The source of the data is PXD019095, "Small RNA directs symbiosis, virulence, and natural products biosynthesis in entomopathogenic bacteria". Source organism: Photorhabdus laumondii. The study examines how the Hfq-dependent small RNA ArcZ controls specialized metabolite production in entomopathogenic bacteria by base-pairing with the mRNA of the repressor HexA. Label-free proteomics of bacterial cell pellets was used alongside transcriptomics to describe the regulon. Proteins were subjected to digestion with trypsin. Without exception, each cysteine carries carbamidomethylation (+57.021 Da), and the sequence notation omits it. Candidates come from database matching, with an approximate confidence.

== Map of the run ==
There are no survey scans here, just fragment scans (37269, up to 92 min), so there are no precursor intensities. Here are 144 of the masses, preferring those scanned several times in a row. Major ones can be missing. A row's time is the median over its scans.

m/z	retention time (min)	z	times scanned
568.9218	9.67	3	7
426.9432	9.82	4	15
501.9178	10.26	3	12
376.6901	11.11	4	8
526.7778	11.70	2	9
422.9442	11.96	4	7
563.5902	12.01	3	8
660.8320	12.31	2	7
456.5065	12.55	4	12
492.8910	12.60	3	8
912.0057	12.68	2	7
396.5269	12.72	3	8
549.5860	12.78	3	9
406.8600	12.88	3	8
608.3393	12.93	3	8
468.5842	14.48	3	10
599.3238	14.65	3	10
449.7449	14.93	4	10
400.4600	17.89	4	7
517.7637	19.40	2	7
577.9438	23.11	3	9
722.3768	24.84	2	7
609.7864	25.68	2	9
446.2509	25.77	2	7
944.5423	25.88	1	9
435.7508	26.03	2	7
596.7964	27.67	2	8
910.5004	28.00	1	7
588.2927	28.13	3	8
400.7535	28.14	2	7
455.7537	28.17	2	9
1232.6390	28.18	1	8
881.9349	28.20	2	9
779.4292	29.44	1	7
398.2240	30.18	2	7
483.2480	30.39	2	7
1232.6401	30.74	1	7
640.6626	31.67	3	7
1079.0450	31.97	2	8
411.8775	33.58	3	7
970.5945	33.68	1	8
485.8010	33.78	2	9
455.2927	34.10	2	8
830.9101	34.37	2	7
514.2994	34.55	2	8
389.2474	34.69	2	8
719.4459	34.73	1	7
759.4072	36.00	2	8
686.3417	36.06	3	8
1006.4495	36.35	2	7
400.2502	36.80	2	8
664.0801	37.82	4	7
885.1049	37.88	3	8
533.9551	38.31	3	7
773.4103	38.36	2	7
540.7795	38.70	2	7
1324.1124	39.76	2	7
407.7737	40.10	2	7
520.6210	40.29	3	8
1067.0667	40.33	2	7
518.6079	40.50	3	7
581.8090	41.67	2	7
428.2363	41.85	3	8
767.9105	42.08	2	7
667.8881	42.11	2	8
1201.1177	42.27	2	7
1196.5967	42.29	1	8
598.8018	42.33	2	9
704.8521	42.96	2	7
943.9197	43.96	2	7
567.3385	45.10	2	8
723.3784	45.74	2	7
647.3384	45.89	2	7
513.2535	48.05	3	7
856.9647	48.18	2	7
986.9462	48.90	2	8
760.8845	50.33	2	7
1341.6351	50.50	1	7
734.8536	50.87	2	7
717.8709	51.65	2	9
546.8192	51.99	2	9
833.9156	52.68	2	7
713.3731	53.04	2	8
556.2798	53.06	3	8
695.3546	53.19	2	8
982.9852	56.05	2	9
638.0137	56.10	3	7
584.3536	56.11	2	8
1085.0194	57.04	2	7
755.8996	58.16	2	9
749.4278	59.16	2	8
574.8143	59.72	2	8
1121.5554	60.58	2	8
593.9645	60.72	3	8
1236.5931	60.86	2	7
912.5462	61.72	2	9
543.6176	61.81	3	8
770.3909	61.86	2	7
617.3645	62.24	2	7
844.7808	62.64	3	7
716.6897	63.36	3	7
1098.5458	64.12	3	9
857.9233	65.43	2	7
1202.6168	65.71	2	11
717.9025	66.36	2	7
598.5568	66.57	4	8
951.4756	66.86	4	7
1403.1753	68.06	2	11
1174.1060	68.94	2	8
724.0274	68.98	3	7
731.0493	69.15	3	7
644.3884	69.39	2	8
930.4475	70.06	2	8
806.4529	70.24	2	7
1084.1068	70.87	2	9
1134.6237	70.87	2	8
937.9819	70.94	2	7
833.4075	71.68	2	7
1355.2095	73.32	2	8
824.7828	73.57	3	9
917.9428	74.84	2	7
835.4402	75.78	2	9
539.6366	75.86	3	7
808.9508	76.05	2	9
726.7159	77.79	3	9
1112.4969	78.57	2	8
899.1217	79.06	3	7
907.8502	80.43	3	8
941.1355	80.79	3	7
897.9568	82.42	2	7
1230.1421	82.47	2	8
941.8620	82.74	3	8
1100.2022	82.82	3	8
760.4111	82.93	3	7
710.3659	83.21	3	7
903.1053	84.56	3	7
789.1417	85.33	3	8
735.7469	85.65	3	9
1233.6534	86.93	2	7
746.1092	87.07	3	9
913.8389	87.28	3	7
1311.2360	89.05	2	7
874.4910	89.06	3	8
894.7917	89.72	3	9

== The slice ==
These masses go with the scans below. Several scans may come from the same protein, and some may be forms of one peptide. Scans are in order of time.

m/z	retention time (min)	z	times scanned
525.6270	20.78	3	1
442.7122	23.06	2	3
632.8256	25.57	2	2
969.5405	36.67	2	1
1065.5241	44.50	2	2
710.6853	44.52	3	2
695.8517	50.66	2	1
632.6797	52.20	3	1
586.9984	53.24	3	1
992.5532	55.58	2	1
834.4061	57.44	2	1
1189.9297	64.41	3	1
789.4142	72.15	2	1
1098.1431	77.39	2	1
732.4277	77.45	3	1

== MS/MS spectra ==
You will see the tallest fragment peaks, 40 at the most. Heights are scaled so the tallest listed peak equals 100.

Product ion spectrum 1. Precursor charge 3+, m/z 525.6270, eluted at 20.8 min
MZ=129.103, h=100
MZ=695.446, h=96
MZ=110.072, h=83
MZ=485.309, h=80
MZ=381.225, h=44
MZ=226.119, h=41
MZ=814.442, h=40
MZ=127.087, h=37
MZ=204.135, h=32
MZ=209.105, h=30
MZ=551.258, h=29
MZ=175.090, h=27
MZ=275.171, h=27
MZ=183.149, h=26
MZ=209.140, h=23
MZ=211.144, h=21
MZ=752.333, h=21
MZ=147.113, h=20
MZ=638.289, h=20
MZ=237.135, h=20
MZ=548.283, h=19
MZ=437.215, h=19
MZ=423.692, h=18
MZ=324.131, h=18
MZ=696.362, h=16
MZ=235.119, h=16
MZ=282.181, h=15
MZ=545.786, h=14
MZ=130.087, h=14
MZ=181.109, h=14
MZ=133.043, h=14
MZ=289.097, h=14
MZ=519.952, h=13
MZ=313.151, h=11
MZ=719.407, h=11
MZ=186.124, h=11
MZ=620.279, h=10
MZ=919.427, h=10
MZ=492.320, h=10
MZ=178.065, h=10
Fragment assignments:
mz,ion
147.11,y1
204.14,y2
275.17,y3
485.31,y5
695.45,y7
719.41,y14^2
209.11,b2
324.13,b3
437.22,b4
551.26,b5
638.29,b6
752.33,b7
545.79,b10^2
129.10,y1-18
130.09,y1-17
186.12,y2-18
620.28,b6-18
181.11,a2
519.95,p-17^3
183.15,internal PL-28
211.14,internal PL
282.18,internal PLA
492.32,internal PLPLA
110.07,Imm-H
Putative peptide: HADLNSNKPLPLAGK [secure, 99%]

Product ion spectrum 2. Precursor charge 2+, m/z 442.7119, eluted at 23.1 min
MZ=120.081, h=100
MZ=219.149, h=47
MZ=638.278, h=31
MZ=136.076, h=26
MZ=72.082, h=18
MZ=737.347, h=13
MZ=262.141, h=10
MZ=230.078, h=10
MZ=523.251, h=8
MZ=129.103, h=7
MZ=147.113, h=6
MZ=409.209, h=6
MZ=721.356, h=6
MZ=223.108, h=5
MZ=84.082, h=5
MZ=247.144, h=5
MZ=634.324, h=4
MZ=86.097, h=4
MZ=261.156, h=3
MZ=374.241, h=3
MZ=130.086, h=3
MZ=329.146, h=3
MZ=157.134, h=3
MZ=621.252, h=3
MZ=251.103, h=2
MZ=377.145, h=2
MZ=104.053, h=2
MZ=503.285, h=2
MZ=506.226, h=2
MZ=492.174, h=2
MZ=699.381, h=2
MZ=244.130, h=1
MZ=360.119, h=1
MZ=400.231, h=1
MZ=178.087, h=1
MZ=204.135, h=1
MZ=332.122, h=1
Fragment assignments:
mz,ion
147.11,y1
262.14,y2
409.21,y3
523.25,y4
638.28,y5
737.35,y6
247.14,b2
129.10,y1-18
130.09,y1-17
244.13,y2-18
506.23,y4-17
621.25,y5-17
219.15,a2
230.08,internal DN
329.15,internal VDN
377.15,internal DNF
492.17,internal DNFD
72.08,Imm-V
84.08,Imm-K-17
120.08,Imm-F
Putative peptide: FVDNFDK [secure, 99%]
Likely co-fragmented peptide: YSMELGGK, 2+, precursor 442.71. Ions: y2 204.14, b2 251.10, y3 261.16, y4 374.24, y5 503.29, y6 634.32, y7 721.36

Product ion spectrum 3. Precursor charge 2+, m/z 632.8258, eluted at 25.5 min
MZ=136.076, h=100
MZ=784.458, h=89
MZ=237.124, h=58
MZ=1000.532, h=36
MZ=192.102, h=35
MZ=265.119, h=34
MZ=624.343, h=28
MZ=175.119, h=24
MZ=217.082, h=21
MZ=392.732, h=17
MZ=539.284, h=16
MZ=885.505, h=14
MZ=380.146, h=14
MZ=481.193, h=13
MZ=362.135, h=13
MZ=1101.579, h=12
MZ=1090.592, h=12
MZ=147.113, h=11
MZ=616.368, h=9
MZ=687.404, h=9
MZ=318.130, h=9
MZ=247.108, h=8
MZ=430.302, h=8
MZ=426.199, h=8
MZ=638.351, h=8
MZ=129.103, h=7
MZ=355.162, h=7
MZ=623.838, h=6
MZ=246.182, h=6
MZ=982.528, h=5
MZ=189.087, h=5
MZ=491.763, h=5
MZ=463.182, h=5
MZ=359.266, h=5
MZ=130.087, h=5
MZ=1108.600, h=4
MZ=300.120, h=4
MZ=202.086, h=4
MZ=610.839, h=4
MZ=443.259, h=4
Fragment assignments:
mz,ion
147.11,y1
246.18,y2
359.27,y3
430.30,y4
616.37,y6
687.40,y7
784.46,y8
392.73,y8^2
885.51,y9
443.26,y9^2
1000.53,y10
1101.58,y11
265.12,b2
380.15,b3
481.19,b4
129.10,y1-18
130.09,y1-17
982.53,y10-18
491.76,y10-18^2
247.11,b2-18
362.14,b3-18
463.18,b4-18
237.12,a2
189.09,internal TD-28
217.08,internal TD
300.12,internal TDT-18
318.13,internal TDT
355.16,internal PAGE
426.20,internal PAGEA
539.28,internal PAGEAL
136.08,Imm-Y
Putative peptide: YTDTPAGEALVK [secure, 99%]

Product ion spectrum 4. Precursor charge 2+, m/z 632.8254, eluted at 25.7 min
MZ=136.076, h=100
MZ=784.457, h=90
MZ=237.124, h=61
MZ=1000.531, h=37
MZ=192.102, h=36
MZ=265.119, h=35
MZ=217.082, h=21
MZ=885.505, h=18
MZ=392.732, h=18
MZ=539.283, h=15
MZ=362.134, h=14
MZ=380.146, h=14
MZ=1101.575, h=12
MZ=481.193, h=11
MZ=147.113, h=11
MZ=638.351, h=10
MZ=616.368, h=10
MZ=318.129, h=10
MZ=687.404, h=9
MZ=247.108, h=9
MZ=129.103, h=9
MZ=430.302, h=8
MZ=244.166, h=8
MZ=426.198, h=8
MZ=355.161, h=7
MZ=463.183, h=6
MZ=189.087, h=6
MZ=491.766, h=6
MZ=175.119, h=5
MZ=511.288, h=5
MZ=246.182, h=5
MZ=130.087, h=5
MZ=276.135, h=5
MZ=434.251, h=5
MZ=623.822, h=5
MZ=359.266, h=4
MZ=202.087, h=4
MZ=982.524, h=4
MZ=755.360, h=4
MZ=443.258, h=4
The same precursor as scan 3 and at about the same time. The peaks in common include scan 3's y6, y7, y8, y8^2, y9, y9^2, y10 and y11.
Fragment assignments:
mz,ion
147.11,y1
246.18,y2
359.27,y3
430.30,y4
616.37,y6
687.40,y7
784.46,y8
392.73,y8^2
885.51,y9
443.26,y9^2
1000.53,y10
1101.58,y11
265.12,b2
380.15,b3
481.19,b4
129.10,y1-18
130.09,y1-17
434.25,y9-18^2
982.52,y10-18
491.77,y10-18^2
247.11,b2-18
362.13,b3-18
463.18,b4-18
237.12,a2
623.82,p-18^2
189.09,internal TD-28
217.08,internal TD
318.13,internal TDT
355.16,internal PAGE
426.20,internal PAGEA
539.28,internal PAGEAL
136.08,Imm-Y
Putative peptide: YTDTPAGEALVK [secure, 99%]

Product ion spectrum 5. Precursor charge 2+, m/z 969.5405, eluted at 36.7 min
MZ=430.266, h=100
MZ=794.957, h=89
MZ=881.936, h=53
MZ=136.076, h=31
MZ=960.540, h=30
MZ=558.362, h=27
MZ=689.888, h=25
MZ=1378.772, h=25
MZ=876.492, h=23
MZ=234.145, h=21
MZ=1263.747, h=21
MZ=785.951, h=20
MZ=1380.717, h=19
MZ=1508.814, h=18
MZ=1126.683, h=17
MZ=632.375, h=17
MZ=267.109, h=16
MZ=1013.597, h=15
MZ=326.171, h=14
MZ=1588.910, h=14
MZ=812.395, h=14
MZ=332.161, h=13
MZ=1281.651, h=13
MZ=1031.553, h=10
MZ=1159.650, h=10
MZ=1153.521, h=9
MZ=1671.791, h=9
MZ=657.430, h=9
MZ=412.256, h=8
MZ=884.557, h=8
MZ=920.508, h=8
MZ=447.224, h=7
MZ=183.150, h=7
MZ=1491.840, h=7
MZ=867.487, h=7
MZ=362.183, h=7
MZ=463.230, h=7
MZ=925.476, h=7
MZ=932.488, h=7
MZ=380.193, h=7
Fragment assignments:
mz,ion
234.15,y2
430.27,y4
558.36,y5
657.43,y6
884.56,y8
1013.60,y9
1126.68,y10
1263.75,y11
632.38,y11^2
1378.77,y12
689.89,y12^2
1588.91,y14
794.96,y14^2
876.49,y15^2
447.22,b4
812.40,b7
925.48,b8
1281.65,b11
1380.72,b12
1508.81,b13
412.26,y4-18
785.95,y14-18^2
867.49,y15-18^2
332.16,b3-18
960.54,p-18^2
326.17,internal PIN(deam)
362.18,internal HIE-18
380.19,internal HIE
463.23,internal PIN(deam)H
136.08,Imm-Y
Putative peptide: VSYPIN(deam)HIENIVKPVSK [secure, 99%]

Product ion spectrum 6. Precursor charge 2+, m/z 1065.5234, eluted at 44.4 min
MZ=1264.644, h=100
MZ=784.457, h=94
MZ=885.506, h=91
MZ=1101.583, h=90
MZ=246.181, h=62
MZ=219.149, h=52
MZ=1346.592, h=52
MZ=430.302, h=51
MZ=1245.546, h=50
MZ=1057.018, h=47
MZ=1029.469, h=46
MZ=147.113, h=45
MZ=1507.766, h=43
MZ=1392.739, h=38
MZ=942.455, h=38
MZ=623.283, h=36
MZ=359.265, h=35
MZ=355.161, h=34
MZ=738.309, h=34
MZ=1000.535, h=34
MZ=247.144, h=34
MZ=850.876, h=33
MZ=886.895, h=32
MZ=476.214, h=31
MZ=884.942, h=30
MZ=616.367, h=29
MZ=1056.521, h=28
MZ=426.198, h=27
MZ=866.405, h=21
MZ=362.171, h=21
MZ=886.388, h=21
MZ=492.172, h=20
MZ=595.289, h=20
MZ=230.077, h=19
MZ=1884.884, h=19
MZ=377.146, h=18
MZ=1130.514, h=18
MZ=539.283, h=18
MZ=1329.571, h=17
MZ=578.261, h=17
Relative to scan 3, the neutral mass is about 865.40 Da heavier. The peaks in common include scan 3's y2, y3, y4, y6, y8, y9, y10 and y11. Moved by the same mass: that scan's b2 to 1130.51 (b9 here), b3 to 1245.55 (b10 here), b4 to 1346.59 (b11 here).
Fragment assignments:
mz,ion
147.11,y1
246.18,y2
359.27,y3
430.30,y4
616.37,y6
784.46,y8
885.51,y9
1000.54,y10
1101.58,y11
1264.64,y12
1392.74,y13
1507.77,y14
884.94,y16^2
942.46,y17^2
247.14,b2
362.17,b3
476.21,b4
623.28,b5
738.31,b6
866.41,b7
1029.47,b8
1130.51,b9
1245.55,b10
1346.59,b11
850.88,b15^2
886.39,b16^2
1329.57,b11-17
219.15,a2
595.29,a5
1056.52,p-18^2
1057.02,p-17^2
230.08,internal DN
355.16,internal PAGE
377.15,internal DNF
426.20,internal PAGEA
492.17,internal DNFD
539.28,internal PAGEAL
886.90,b16^2 isotope
Putative peptide: FVDNFDKYTDTPAGEALVK [secure, 99%]

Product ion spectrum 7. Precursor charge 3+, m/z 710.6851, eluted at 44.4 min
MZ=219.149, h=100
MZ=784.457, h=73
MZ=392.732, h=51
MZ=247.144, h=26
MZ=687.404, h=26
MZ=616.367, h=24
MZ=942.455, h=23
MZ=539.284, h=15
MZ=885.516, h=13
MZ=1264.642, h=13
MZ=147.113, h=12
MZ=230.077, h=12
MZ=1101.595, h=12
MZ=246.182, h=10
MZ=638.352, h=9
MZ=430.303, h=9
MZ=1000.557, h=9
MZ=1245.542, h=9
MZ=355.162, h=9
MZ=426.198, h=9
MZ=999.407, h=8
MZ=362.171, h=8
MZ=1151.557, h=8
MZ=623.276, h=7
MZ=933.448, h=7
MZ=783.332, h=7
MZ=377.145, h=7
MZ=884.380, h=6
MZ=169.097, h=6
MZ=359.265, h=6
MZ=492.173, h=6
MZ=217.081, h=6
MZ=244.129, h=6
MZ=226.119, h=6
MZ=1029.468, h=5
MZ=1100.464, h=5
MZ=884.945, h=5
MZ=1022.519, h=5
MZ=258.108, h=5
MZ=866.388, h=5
The same neutral mass as scan 6, at another charge and at about the same time. The peaks in common include that scan's y2, y3, y4, y6, y8, y12, y16^2 and y17^2.
Fragment assignments:
mz,ion
147.11,y1
246.18,y2
359.27,y3
430.30,y4
616.37,y6
687.40,y7
784.46,y8
392.73,y8^2
1264.64,y12
884.95,y16^2
942.46,y17^2
247.14,b2
362.17,b3
1029.47,b8
1245.54,b10
933.45,y17-18^2
219.15,a2
169.10,internal PA
217.08,internal TD
226.12,internal PAG
230.08,internal DN
244.13,internal DK
258.11,internal AGE
355.16,internal PAGE
377.15,internal DNF
426.20,internal PAGEA
492.17,internal DNFD
539.28,internal PAGEAL
Putative peptide: FVDNFDKYTDTPAGEALVK [secure, 99%]

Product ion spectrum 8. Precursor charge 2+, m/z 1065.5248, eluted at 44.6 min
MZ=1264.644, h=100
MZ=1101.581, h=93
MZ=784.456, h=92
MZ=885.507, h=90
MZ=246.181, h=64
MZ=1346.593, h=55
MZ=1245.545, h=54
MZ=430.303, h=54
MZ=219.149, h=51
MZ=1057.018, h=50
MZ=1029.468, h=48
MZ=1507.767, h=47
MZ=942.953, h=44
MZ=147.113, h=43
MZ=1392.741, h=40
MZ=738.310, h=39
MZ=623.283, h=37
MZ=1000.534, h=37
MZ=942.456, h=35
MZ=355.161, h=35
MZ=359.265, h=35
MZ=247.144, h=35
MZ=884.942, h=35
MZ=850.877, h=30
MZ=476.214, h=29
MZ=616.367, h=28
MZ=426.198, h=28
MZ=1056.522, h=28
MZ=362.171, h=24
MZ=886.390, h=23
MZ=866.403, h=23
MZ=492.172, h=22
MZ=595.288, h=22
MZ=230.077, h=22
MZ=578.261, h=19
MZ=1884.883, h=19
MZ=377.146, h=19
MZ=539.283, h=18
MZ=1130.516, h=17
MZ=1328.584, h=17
Same neutral mass as scan 7, in a different charge state and at about the same time. Shared peaks include scan 7's y2, y3, y4, y6, y8, y12, y16^2 and y17^2.
Fragment assignments:
mz,ion
147.11,y1
246.18,y2
359.27,y3
430.30,y4
616.37,y6
784.46,y8
885.51,y9
1000.53,y10
1101.58,y11
1264.64,y12
1392.74,y13
1507.77,y14
884.94,y16^2
942.46,y17^2
247.14,b2
362.17,b3
476.21,b4
623.28,b5
738.31,b6
866.40,b7
1029.47,b8
1130.52,b9
1245.55,b10
1346.59,b11
850.88,b15^2
886.39,b16^2
1328.58,b11-18
219.15,a2
595.29,a5
1056.52,p-18^2
1057.02,p-17^2
230.08,internal DN
355.16,internal PAGE
377.15,internal DNF
426.20,internal PAGEA
492.17,internal DNFD
539.28,internal PAGEAL
942.95,y17^2 isotope
Putative peptide: FVDNFDKYTDTPAGEALVK [secure, 99%]

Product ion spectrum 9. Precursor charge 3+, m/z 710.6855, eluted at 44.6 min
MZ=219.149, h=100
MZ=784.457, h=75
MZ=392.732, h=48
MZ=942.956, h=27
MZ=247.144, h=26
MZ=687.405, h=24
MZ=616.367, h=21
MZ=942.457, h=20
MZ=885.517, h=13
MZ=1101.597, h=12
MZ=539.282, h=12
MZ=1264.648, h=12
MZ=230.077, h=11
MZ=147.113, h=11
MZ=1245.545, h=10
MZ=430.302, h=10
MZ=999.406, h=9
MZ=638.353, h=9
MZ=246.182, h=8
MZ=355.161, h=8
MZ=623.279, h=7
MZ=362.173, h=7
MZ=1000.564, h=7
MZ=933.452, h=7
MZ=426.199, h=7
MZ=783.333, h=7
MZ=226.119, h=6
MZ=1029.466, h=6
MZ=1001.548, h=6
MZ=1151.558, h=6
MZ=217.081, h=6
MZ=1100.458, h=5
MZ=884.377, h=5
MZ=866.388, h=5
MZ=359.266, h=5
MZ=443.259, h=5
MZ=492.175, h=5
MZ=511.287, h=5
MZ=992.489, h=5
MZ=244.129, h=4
The same neutral mass as scan 8, in a different charge state and at about the same time. Shared peaks include that scan's y3, y4, y6, y8, y9, y11, y12 and y17^2.
Fragment assignments:
mz,ion
147.11,y1
246.18,y2
359.27,y3
430.30,y4
616.37,y6
687.41,y7
784.46,y8
392.73,y8^2
885.52,y9
443.26,y9^2
1101.60,y11
1264.65,y12
942.46,y17^2
247.14,b2
362.17,b3
623.28,b5
1029.47,b8
1245.55,b10
992.49,b18^2
933.45,y17-18^2
219.15,a2
217.08,internal TD
226.12,internal PAG
230.08,internal DN
244.13,internal DK
355.16,internal PAGE
426.20,internal PAGEA
492.18,internal DNFD
539.28,internal PAGEAL
942.96,y17^2 isotope
Putative peptide: FVDNFDKYTDTPAGEALVK [secure, 99%]

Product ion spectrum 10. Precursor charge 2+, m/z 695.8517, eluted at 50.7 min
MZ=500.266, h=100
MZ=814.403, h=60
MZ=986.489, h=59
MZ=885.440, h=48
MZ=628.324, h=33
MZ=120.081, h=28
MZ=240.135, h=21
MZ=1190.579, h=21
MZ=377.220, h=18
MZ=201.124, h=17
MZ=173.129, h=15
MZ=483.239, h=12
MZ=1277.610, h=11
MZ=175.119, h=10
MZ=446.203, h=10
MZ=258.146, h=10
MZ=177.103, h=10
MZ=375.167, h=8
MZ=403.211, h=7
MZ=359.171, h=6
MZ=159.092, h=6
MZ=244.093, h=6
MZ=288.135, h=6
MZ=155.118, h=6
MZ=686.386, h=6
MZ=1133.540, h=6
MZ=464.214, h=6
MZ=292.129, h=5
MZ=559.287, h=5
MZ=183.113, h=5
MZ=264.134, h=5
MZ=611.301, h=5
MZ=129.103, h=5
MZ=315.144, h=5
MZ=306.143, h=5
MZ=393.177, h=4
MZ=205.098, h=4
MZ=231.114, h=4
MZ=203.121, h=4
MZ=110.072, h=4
Fragment assignments:
mz,ion
175.12,y1
403.21,y3
500.27,y4
628.32,y5
814.40,y6
885.44,y7
986.49,y8
1190.58,y10
1277.61,y11
201.12,b2
258.15,b3
483.24,y4-17
611.30,y5-17
183.11,b2-18
240.14,b3-18
559.29,b6-18
173.13,a2
177.10,internal GF-28
205.10,internal GF
288.14,internal GFT-18
292.13,internal SGF
306.14,internal GFT
315.14,internal WQ
359.17,internal TAW
393.18,internal SGFT
120.08,Imm-F
159.09,Imm-W
Putative peptide: LSGFTAWQPPMR [secure, 99%]

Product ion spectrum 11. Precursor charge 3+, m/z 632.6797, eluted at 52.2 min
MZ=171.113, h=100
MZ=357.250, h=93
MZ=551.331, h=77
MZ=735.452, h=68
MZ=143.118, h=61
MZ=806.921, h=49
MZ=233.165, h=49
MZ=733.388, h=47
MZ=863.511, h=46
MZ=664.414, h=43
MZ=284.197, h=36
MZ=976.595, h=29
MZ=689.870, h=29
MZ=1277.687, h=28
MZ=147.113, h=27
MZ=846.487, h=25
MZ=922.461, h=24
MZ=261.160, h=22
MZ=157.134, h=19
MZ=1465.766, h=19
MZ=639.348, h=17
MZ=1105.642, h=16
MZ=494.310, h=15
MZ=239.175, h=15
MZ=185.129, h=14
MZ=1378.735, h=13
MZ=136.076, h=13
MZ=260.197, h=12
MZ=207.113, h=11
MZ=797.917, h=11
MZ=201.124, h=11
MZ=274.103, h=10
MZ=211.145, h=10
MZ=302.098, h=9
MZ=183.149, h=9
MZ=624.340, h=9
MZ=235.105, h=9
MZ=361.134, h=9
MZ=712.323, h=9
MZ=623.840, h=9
Fragment assignments:
mz,ion
147.11,y1
260.20,y2
357.25,y3
494.31,y4
551.33,y5
664.41,y6
735.45,y7
863.51,y8
976.60,y9
1105.64,y10
1277.69,y12
639.35,y12^2
1378.74,y13
689.87,y13^2
1465.77,y14
733.39,y14^2
806.92,y15^2
171.11,b2
284.20,b3
846.49,y8-17
797.92,y15-18^2
143.12,a2
157.13,internal AI-28
183.15,internal PL-28
185.13,internal AI
207.11,internal FS-28
211.15,internal PL
233.17,internal IF-28
235.11,internal FS
261.16,internal IF
274.10,internal TGD
302.10,internal GDE
361.13,internal STGD
Putative peptide: VAIFSTGDELQAIGHPLK [secure, 99%]

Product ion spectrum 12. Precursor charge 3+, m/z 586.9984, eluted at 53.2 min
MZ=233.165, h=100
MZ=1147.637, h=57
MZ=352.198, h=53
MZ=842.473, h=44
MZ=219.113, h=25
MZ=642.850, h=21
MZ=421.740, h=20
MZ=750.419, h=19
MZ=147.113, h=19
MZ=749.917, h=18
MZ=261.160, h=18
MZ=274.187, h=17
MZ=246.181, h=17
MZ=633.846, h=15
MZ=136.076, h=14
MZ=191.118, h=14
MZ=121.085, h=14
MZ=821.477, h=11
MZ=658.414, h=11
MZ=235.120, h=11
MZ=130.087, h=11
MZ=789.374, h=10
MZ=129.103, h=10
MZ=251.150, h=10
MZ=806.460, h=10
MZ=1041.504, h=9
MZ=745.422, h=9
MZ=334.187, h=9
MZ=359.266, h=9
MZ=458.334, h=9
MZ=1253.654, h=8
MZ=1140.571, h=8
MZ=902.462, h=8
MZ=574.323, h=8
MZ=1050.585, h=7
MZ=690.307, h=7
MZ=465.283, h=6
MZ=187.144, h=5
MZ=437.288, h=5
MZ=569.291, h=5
Fragment assignments:
mz,ion
147.11,y1
246.18,y2
359.27,y3
458.33,y4
658.41,y6
821.48,y7
1050.59,y9
1147.64,y10
574.32,y10^2
642.85,y11^2
749.92,y13^2
806.46,y14^2
261.16,b2
129.10,y1-18
130.09,y1-17
633.85,y11-18^2
233.17,a2
235.12,internal HP
251.15,internal LH
334.19,internal TLH-18
352.20,internal TLH
465.28,internal LTLH
690.31,internal PTQYAE
136.08,Imm-Y
750.42,y13^2 isotope
Putative peptide: FLTLHPTQYAEVLVK [secure, 99%]

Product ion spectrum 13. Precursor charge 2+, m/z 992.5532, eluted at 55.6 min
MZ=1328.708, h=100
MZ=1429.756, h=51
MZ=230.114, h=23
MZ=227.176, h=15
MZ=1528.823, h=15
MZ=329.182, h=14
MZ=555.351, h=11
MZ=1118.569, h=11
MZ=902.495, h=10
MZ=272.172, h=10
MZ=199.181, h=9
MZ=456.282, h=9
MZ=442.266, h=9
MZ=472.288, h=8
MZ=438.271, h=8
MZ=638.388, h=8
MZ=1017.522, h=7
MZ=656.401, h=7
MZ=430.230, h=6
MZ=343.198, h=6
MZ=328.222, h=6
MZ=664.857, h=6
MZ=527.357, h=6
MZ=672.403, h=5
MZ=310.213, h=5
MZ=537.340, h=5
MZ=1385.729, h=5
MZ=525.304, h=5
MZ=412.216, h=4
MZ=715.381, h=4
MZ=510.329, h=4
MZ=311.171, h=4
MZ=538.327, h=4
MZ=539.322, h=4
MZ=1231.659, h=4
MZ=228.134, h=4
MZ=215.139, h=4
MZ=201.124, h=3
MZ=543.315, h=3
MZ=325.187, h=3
Fragment assignments:
mz,ion
272.17,y2
472.29,y4
672.40,y6
902.50,y8
1017.52,y9
1118.57,y10
1231.66,y11
1328.71,y12
664.86,y12^2
1429.76,y13
715.38,y13^2
1528.82,y14
227.18,b2
328.22,b3
456.28,b4
555.35,b5
656.40,b6
310.21,b3-18
438.27,b4-18
537.34,b5-18
538.33,b5-17
638.39,b6-18
199.18,a2
527.36,a5
201.12,internal VT
215.14,internal LT
228.13,internal QV
230.11,internal TQ
311.17,internal TQV-18
325.19,internal LTQ-18
329.18,internal TQV
343.20,internal LTQ
430.23,internal TQVT
442.27,internal LTQV
Putative peptide: LLTQVTPLTDTETVSLPR [secure, 99%]

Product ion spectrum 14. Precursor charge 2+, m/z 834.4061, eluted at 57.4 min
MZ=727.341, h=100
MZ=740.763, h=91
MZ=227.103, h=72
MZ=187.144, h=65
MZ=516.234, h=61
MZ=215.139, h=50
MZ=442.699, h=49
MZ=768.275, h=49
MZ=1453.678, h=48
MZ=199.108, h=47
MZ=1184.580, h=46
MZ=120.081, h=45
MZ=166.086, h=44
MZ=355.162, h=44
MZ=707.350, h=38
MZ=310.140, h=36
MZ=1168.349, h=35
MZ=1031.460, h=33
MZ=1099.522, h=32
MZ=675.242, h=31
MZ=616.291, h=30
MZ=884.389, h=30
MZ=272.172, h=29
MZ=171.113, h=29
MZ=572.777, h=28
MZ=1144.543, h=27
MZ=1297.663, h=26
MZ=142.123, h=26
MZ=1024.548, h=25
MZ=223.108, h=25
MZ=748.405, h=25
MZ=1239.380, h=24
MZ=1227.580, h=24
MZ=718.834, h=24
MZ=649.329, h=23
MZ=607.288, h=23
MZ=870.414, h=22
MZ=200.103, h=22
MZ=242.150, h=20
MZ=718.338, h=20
Fragment assignments:
mz,ion
166.09,y1
223.11,y2
310.14,y3
707.35,y6
870.41,y7
1099.52,y9
1227.58,y10
1453.68,y12
727.34,y12^2
215.14,b2
718.34,y12-18^2
718.83,y12-17^2
187.14,a2
355.16,internal PEQ
120.08,Imm-F
Putative peptide: LTPEQTQYHFLSGF [secure, 99%]

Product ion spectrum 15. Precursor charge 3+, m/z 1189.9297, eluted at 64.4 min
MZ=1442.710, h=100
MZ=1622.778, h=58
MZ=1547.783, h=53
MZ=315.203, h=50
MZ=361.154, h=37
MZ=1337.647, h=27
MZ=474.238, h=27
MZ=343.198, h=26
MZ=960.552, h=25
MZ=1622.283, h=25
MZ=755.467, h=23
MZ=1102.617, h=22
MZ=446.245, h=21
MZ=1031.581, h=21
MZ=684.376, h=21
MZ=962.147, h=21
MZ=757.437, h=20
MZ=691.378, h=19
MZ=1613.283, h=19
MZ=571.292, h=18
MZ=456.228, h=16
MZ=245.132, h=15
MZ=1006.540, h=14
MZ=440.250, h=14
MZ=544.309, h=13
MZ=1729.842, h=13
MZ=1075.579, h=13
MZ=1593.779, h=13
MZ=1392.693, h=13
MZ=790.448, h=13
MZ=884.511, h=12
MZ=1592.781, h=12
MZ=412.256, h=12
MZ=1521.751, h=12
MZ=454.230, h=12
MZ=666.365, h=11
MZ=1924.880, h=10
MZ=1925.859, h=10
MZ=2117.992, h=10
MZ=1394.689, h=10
Fragment assignments:
mz,ion
315.20,y3
544.31,y5
691.38,y6
790.45,y7
960.55,y9
1075.58,y10
1392.69,y13
1521.75,y14
1592.78,y15
1729.84,y16
2117.99,y19
1337.65,y25^2
1442.71,y27^2
1547.78,y29^2
245.13,b2
474.24,b5
571.29,b6
684.38,b7
456.23,b5-18
666.37,b7-18
446.25,a5
361.15,internal MTGA
454.23,internal PIGAD
1593.78,y15 isotope
Putative peptide: IMTGAPIPIGADTVIMQEHAETTDDGIVFTQPAK [probable, 90%]

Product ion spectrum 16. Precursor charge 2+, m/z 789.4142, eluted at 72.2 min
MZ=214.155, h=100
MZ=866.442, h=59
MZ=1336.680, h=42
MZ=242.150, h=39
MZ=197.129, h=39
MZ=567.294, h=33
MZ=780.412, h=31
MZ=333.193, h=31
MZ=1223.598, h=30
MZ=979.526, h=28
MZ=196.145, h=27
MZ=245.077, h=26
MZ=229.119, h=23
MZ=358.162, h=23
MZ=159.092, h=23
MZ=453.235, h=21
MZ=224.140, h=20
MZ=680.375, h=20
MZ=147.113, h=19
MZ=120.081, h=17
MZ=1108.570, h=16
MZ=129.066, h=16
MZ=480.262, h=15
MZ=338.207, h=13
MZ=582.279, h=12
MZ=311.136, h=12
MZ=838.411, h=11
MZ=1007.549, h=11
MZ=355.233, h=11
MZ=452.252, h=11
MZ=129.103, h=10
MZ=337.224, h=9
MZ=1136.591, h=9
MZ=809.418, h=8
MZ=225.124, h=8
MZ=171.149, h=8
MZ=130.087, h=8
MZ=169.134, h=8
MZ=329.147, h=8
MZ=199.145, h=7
Fragment assignments:
mz,ion
147.11,y1
333.19,y2
480.26,y3
567.29,y4
680.38,y5
809.42,y6
866.44,y7
979.53,y8
1108.57,y9
1223.60,y10
1336.68,y11
242.15,b2
355.23,b3
129.10,y1-18
130.09,y1-17
224.14,b2-18
225.12,b2-17
337.22,b3-18
338.21,b3-17
452.25,b4-18
453.24,b4-17
582.28,b5-17
214.16,a2
780.41,p-18^2
229.12,internal LD
245.08,internal DE
358.16,internal LDE
120.08,Imm-F
159.09,Imm-W
Putative peptide: QILDELGEISFWK [secure, 99%]

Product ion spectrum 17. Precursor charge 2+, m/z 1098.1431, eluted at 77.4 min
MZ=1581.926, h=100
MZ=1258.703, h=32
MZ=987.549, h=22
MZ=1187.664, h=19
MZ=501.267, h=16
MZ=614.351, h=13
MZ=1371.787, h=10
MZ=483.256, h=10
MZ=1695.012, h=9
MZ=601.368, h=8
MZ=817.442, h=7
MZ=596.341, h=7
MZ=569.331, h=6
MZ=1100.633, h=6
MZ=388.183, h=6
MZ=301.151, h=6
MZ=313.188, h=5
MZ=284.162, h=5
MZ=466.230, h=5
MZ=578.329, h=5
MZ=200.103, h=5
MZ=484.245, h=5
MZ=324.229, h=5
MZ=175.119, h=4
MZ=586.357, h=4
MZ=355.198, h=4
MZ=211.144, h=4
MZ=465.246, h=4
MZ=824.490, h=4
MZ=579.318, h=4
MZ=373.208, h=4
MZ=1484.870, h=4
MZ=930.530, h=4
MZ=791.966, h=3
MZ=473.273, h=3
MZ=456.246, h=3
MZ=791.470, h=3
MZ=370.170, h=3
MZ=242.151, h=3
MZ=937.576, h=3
Fragment assignments:
mz,ion
175.12,y1
601.37,y5
817.44,y7
930.53,y8
987.55,y9
1100.63,y10
1187.66,y11
1258.70,y12
1371.79,y13
1484.87,y14
1581.93,y15
791.47,y15^2
1695.01,y16
373.21,b4
501.27,b5
614.35,b6
824.49,b8
937.58,b9
284.16,b3-18
355.20,b4-18
483.26,b5-18
484.25,b5-17
596.34,b6-18
473.27,a5
586.36,a6
200.10,internal AQ
211.14,internal LP
242.15,internal QL
301.15,internal TAQ
313.19,internal AQL
324.23,internal LPL
388.18,internal STAQ
791.97,y15^2 isotope
Putative peptide: LSTAQLPLIASLGITDVEVVR [probable, 90%]

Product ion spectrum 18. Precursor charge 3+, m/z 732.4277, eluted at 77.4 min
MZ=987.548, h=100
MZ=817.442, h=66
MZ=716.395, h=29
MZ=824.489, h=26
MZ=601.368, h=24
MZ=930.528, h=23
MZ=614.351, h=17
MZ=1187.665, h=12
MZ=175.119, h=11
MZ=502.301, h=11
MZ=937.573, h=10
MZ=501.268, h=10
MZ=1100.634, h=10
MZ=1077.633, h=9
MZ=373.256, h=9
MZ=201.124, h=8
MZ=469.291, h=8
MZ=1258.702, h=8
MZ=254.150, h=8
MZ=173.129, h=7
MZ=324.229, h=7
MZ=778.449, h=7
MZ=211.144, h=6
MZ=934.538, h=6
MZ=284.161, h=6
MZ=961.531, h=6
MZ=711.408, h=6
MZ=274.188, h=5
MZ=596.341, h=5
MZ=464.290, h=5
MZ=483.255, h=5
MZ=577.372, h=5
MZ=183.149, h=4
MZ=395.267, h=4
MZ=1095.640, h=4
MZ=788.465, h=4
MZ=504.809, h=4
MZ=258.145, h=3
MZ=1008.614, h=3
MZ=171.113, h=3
The same neutral mass as scan 17, in a different charge state and at about the same time. Recurring here: that scan's y1, y5, y7, y8, y9, y10, y11 and y12.
Fragment assignments:
mz,ion
175.12,y1
274.19,y2
373.26,y3
502.30,y4
601.37,y5
716.40,y6
817.44,y7
930.53,y8
987.55,y9
1100.63,y10
1187.67,y11
1258.70,y12
201.12,b2
501.27,b5
614.35,b6
711.41,b7
824.49,b8
937.57,b9
1008.61,b10
1095.64,b11
284.16,b3-18
483.26,b5-18
596.34,b6-18
1077.63,b11-18
173.13,a2
171.11,internal LG
183.15,internal LP-28
211.14,internal LP
258.15,internal SLG
324.23,internal LPL
395.27,internal PLIA
Putative peptide: LSTAQLPLIASLGITDVEVVR [secure, 99%]

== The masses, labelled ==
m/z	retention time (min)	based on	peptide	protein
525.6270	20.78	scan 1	HADLNSNKPLPLAGK	moeA
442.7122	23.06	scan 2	FVDNFDK	pckA
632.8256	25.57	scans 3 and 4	YTDTPAGEALVK	pckA
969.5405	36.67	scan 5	VSYPIN(deam)HIENIVKPVSK	pckA
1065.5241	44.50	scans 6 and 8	FVDNFDKYTDTPAGEALVK	pckA
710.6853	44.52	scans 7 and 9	FVDNFDKYTDTPAGEALVK	pckA
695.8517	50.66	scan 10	LSGFTAWQPPMR	moeA
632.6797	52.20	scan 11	VAIFSTGDELQAIGHPLK	moeA
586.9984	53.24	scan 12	FLTLHPTQYAEVLVK	pckA
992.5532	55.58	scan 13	LLTQVTPLTDTETVSLPR	moeA
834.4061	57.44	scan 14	LTPEQTQYHFLSGF	pckA
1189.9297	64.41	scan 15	IMTGAPIPIGADTVIMQEHAETTDDGIVFTQPAK	moeA
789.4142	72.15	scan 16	QILDELGEISFWK	moeA
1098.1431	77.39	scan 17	LSTAQLPLIASLGITDVEVVR	moeA
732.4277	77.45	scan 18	LSTAQLPLIASLGITDVEVVR	moeA

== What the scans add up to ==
- Scans 1, 10, 11, 13, 15, 16, 17 and 18: 7 peptides of Molybdopterin molybdenumtransferase (moeA, A0A6L9JDX2). These scans cover residues 19-36, 67-81, 100-133, 158-178, 182-199, 265-277 and 321-332 of its 413 residues.
- Scans 2, 3, 4, 5, 6, 7, 8, 9, 12 and 14: 6 peptides of Phosphoenolpyruvate carboxykinase (ATP) (pckA, Q7NA45). These scans cover residues 333-349, 373-386, 412-426 and 516-534 of its 539 residues.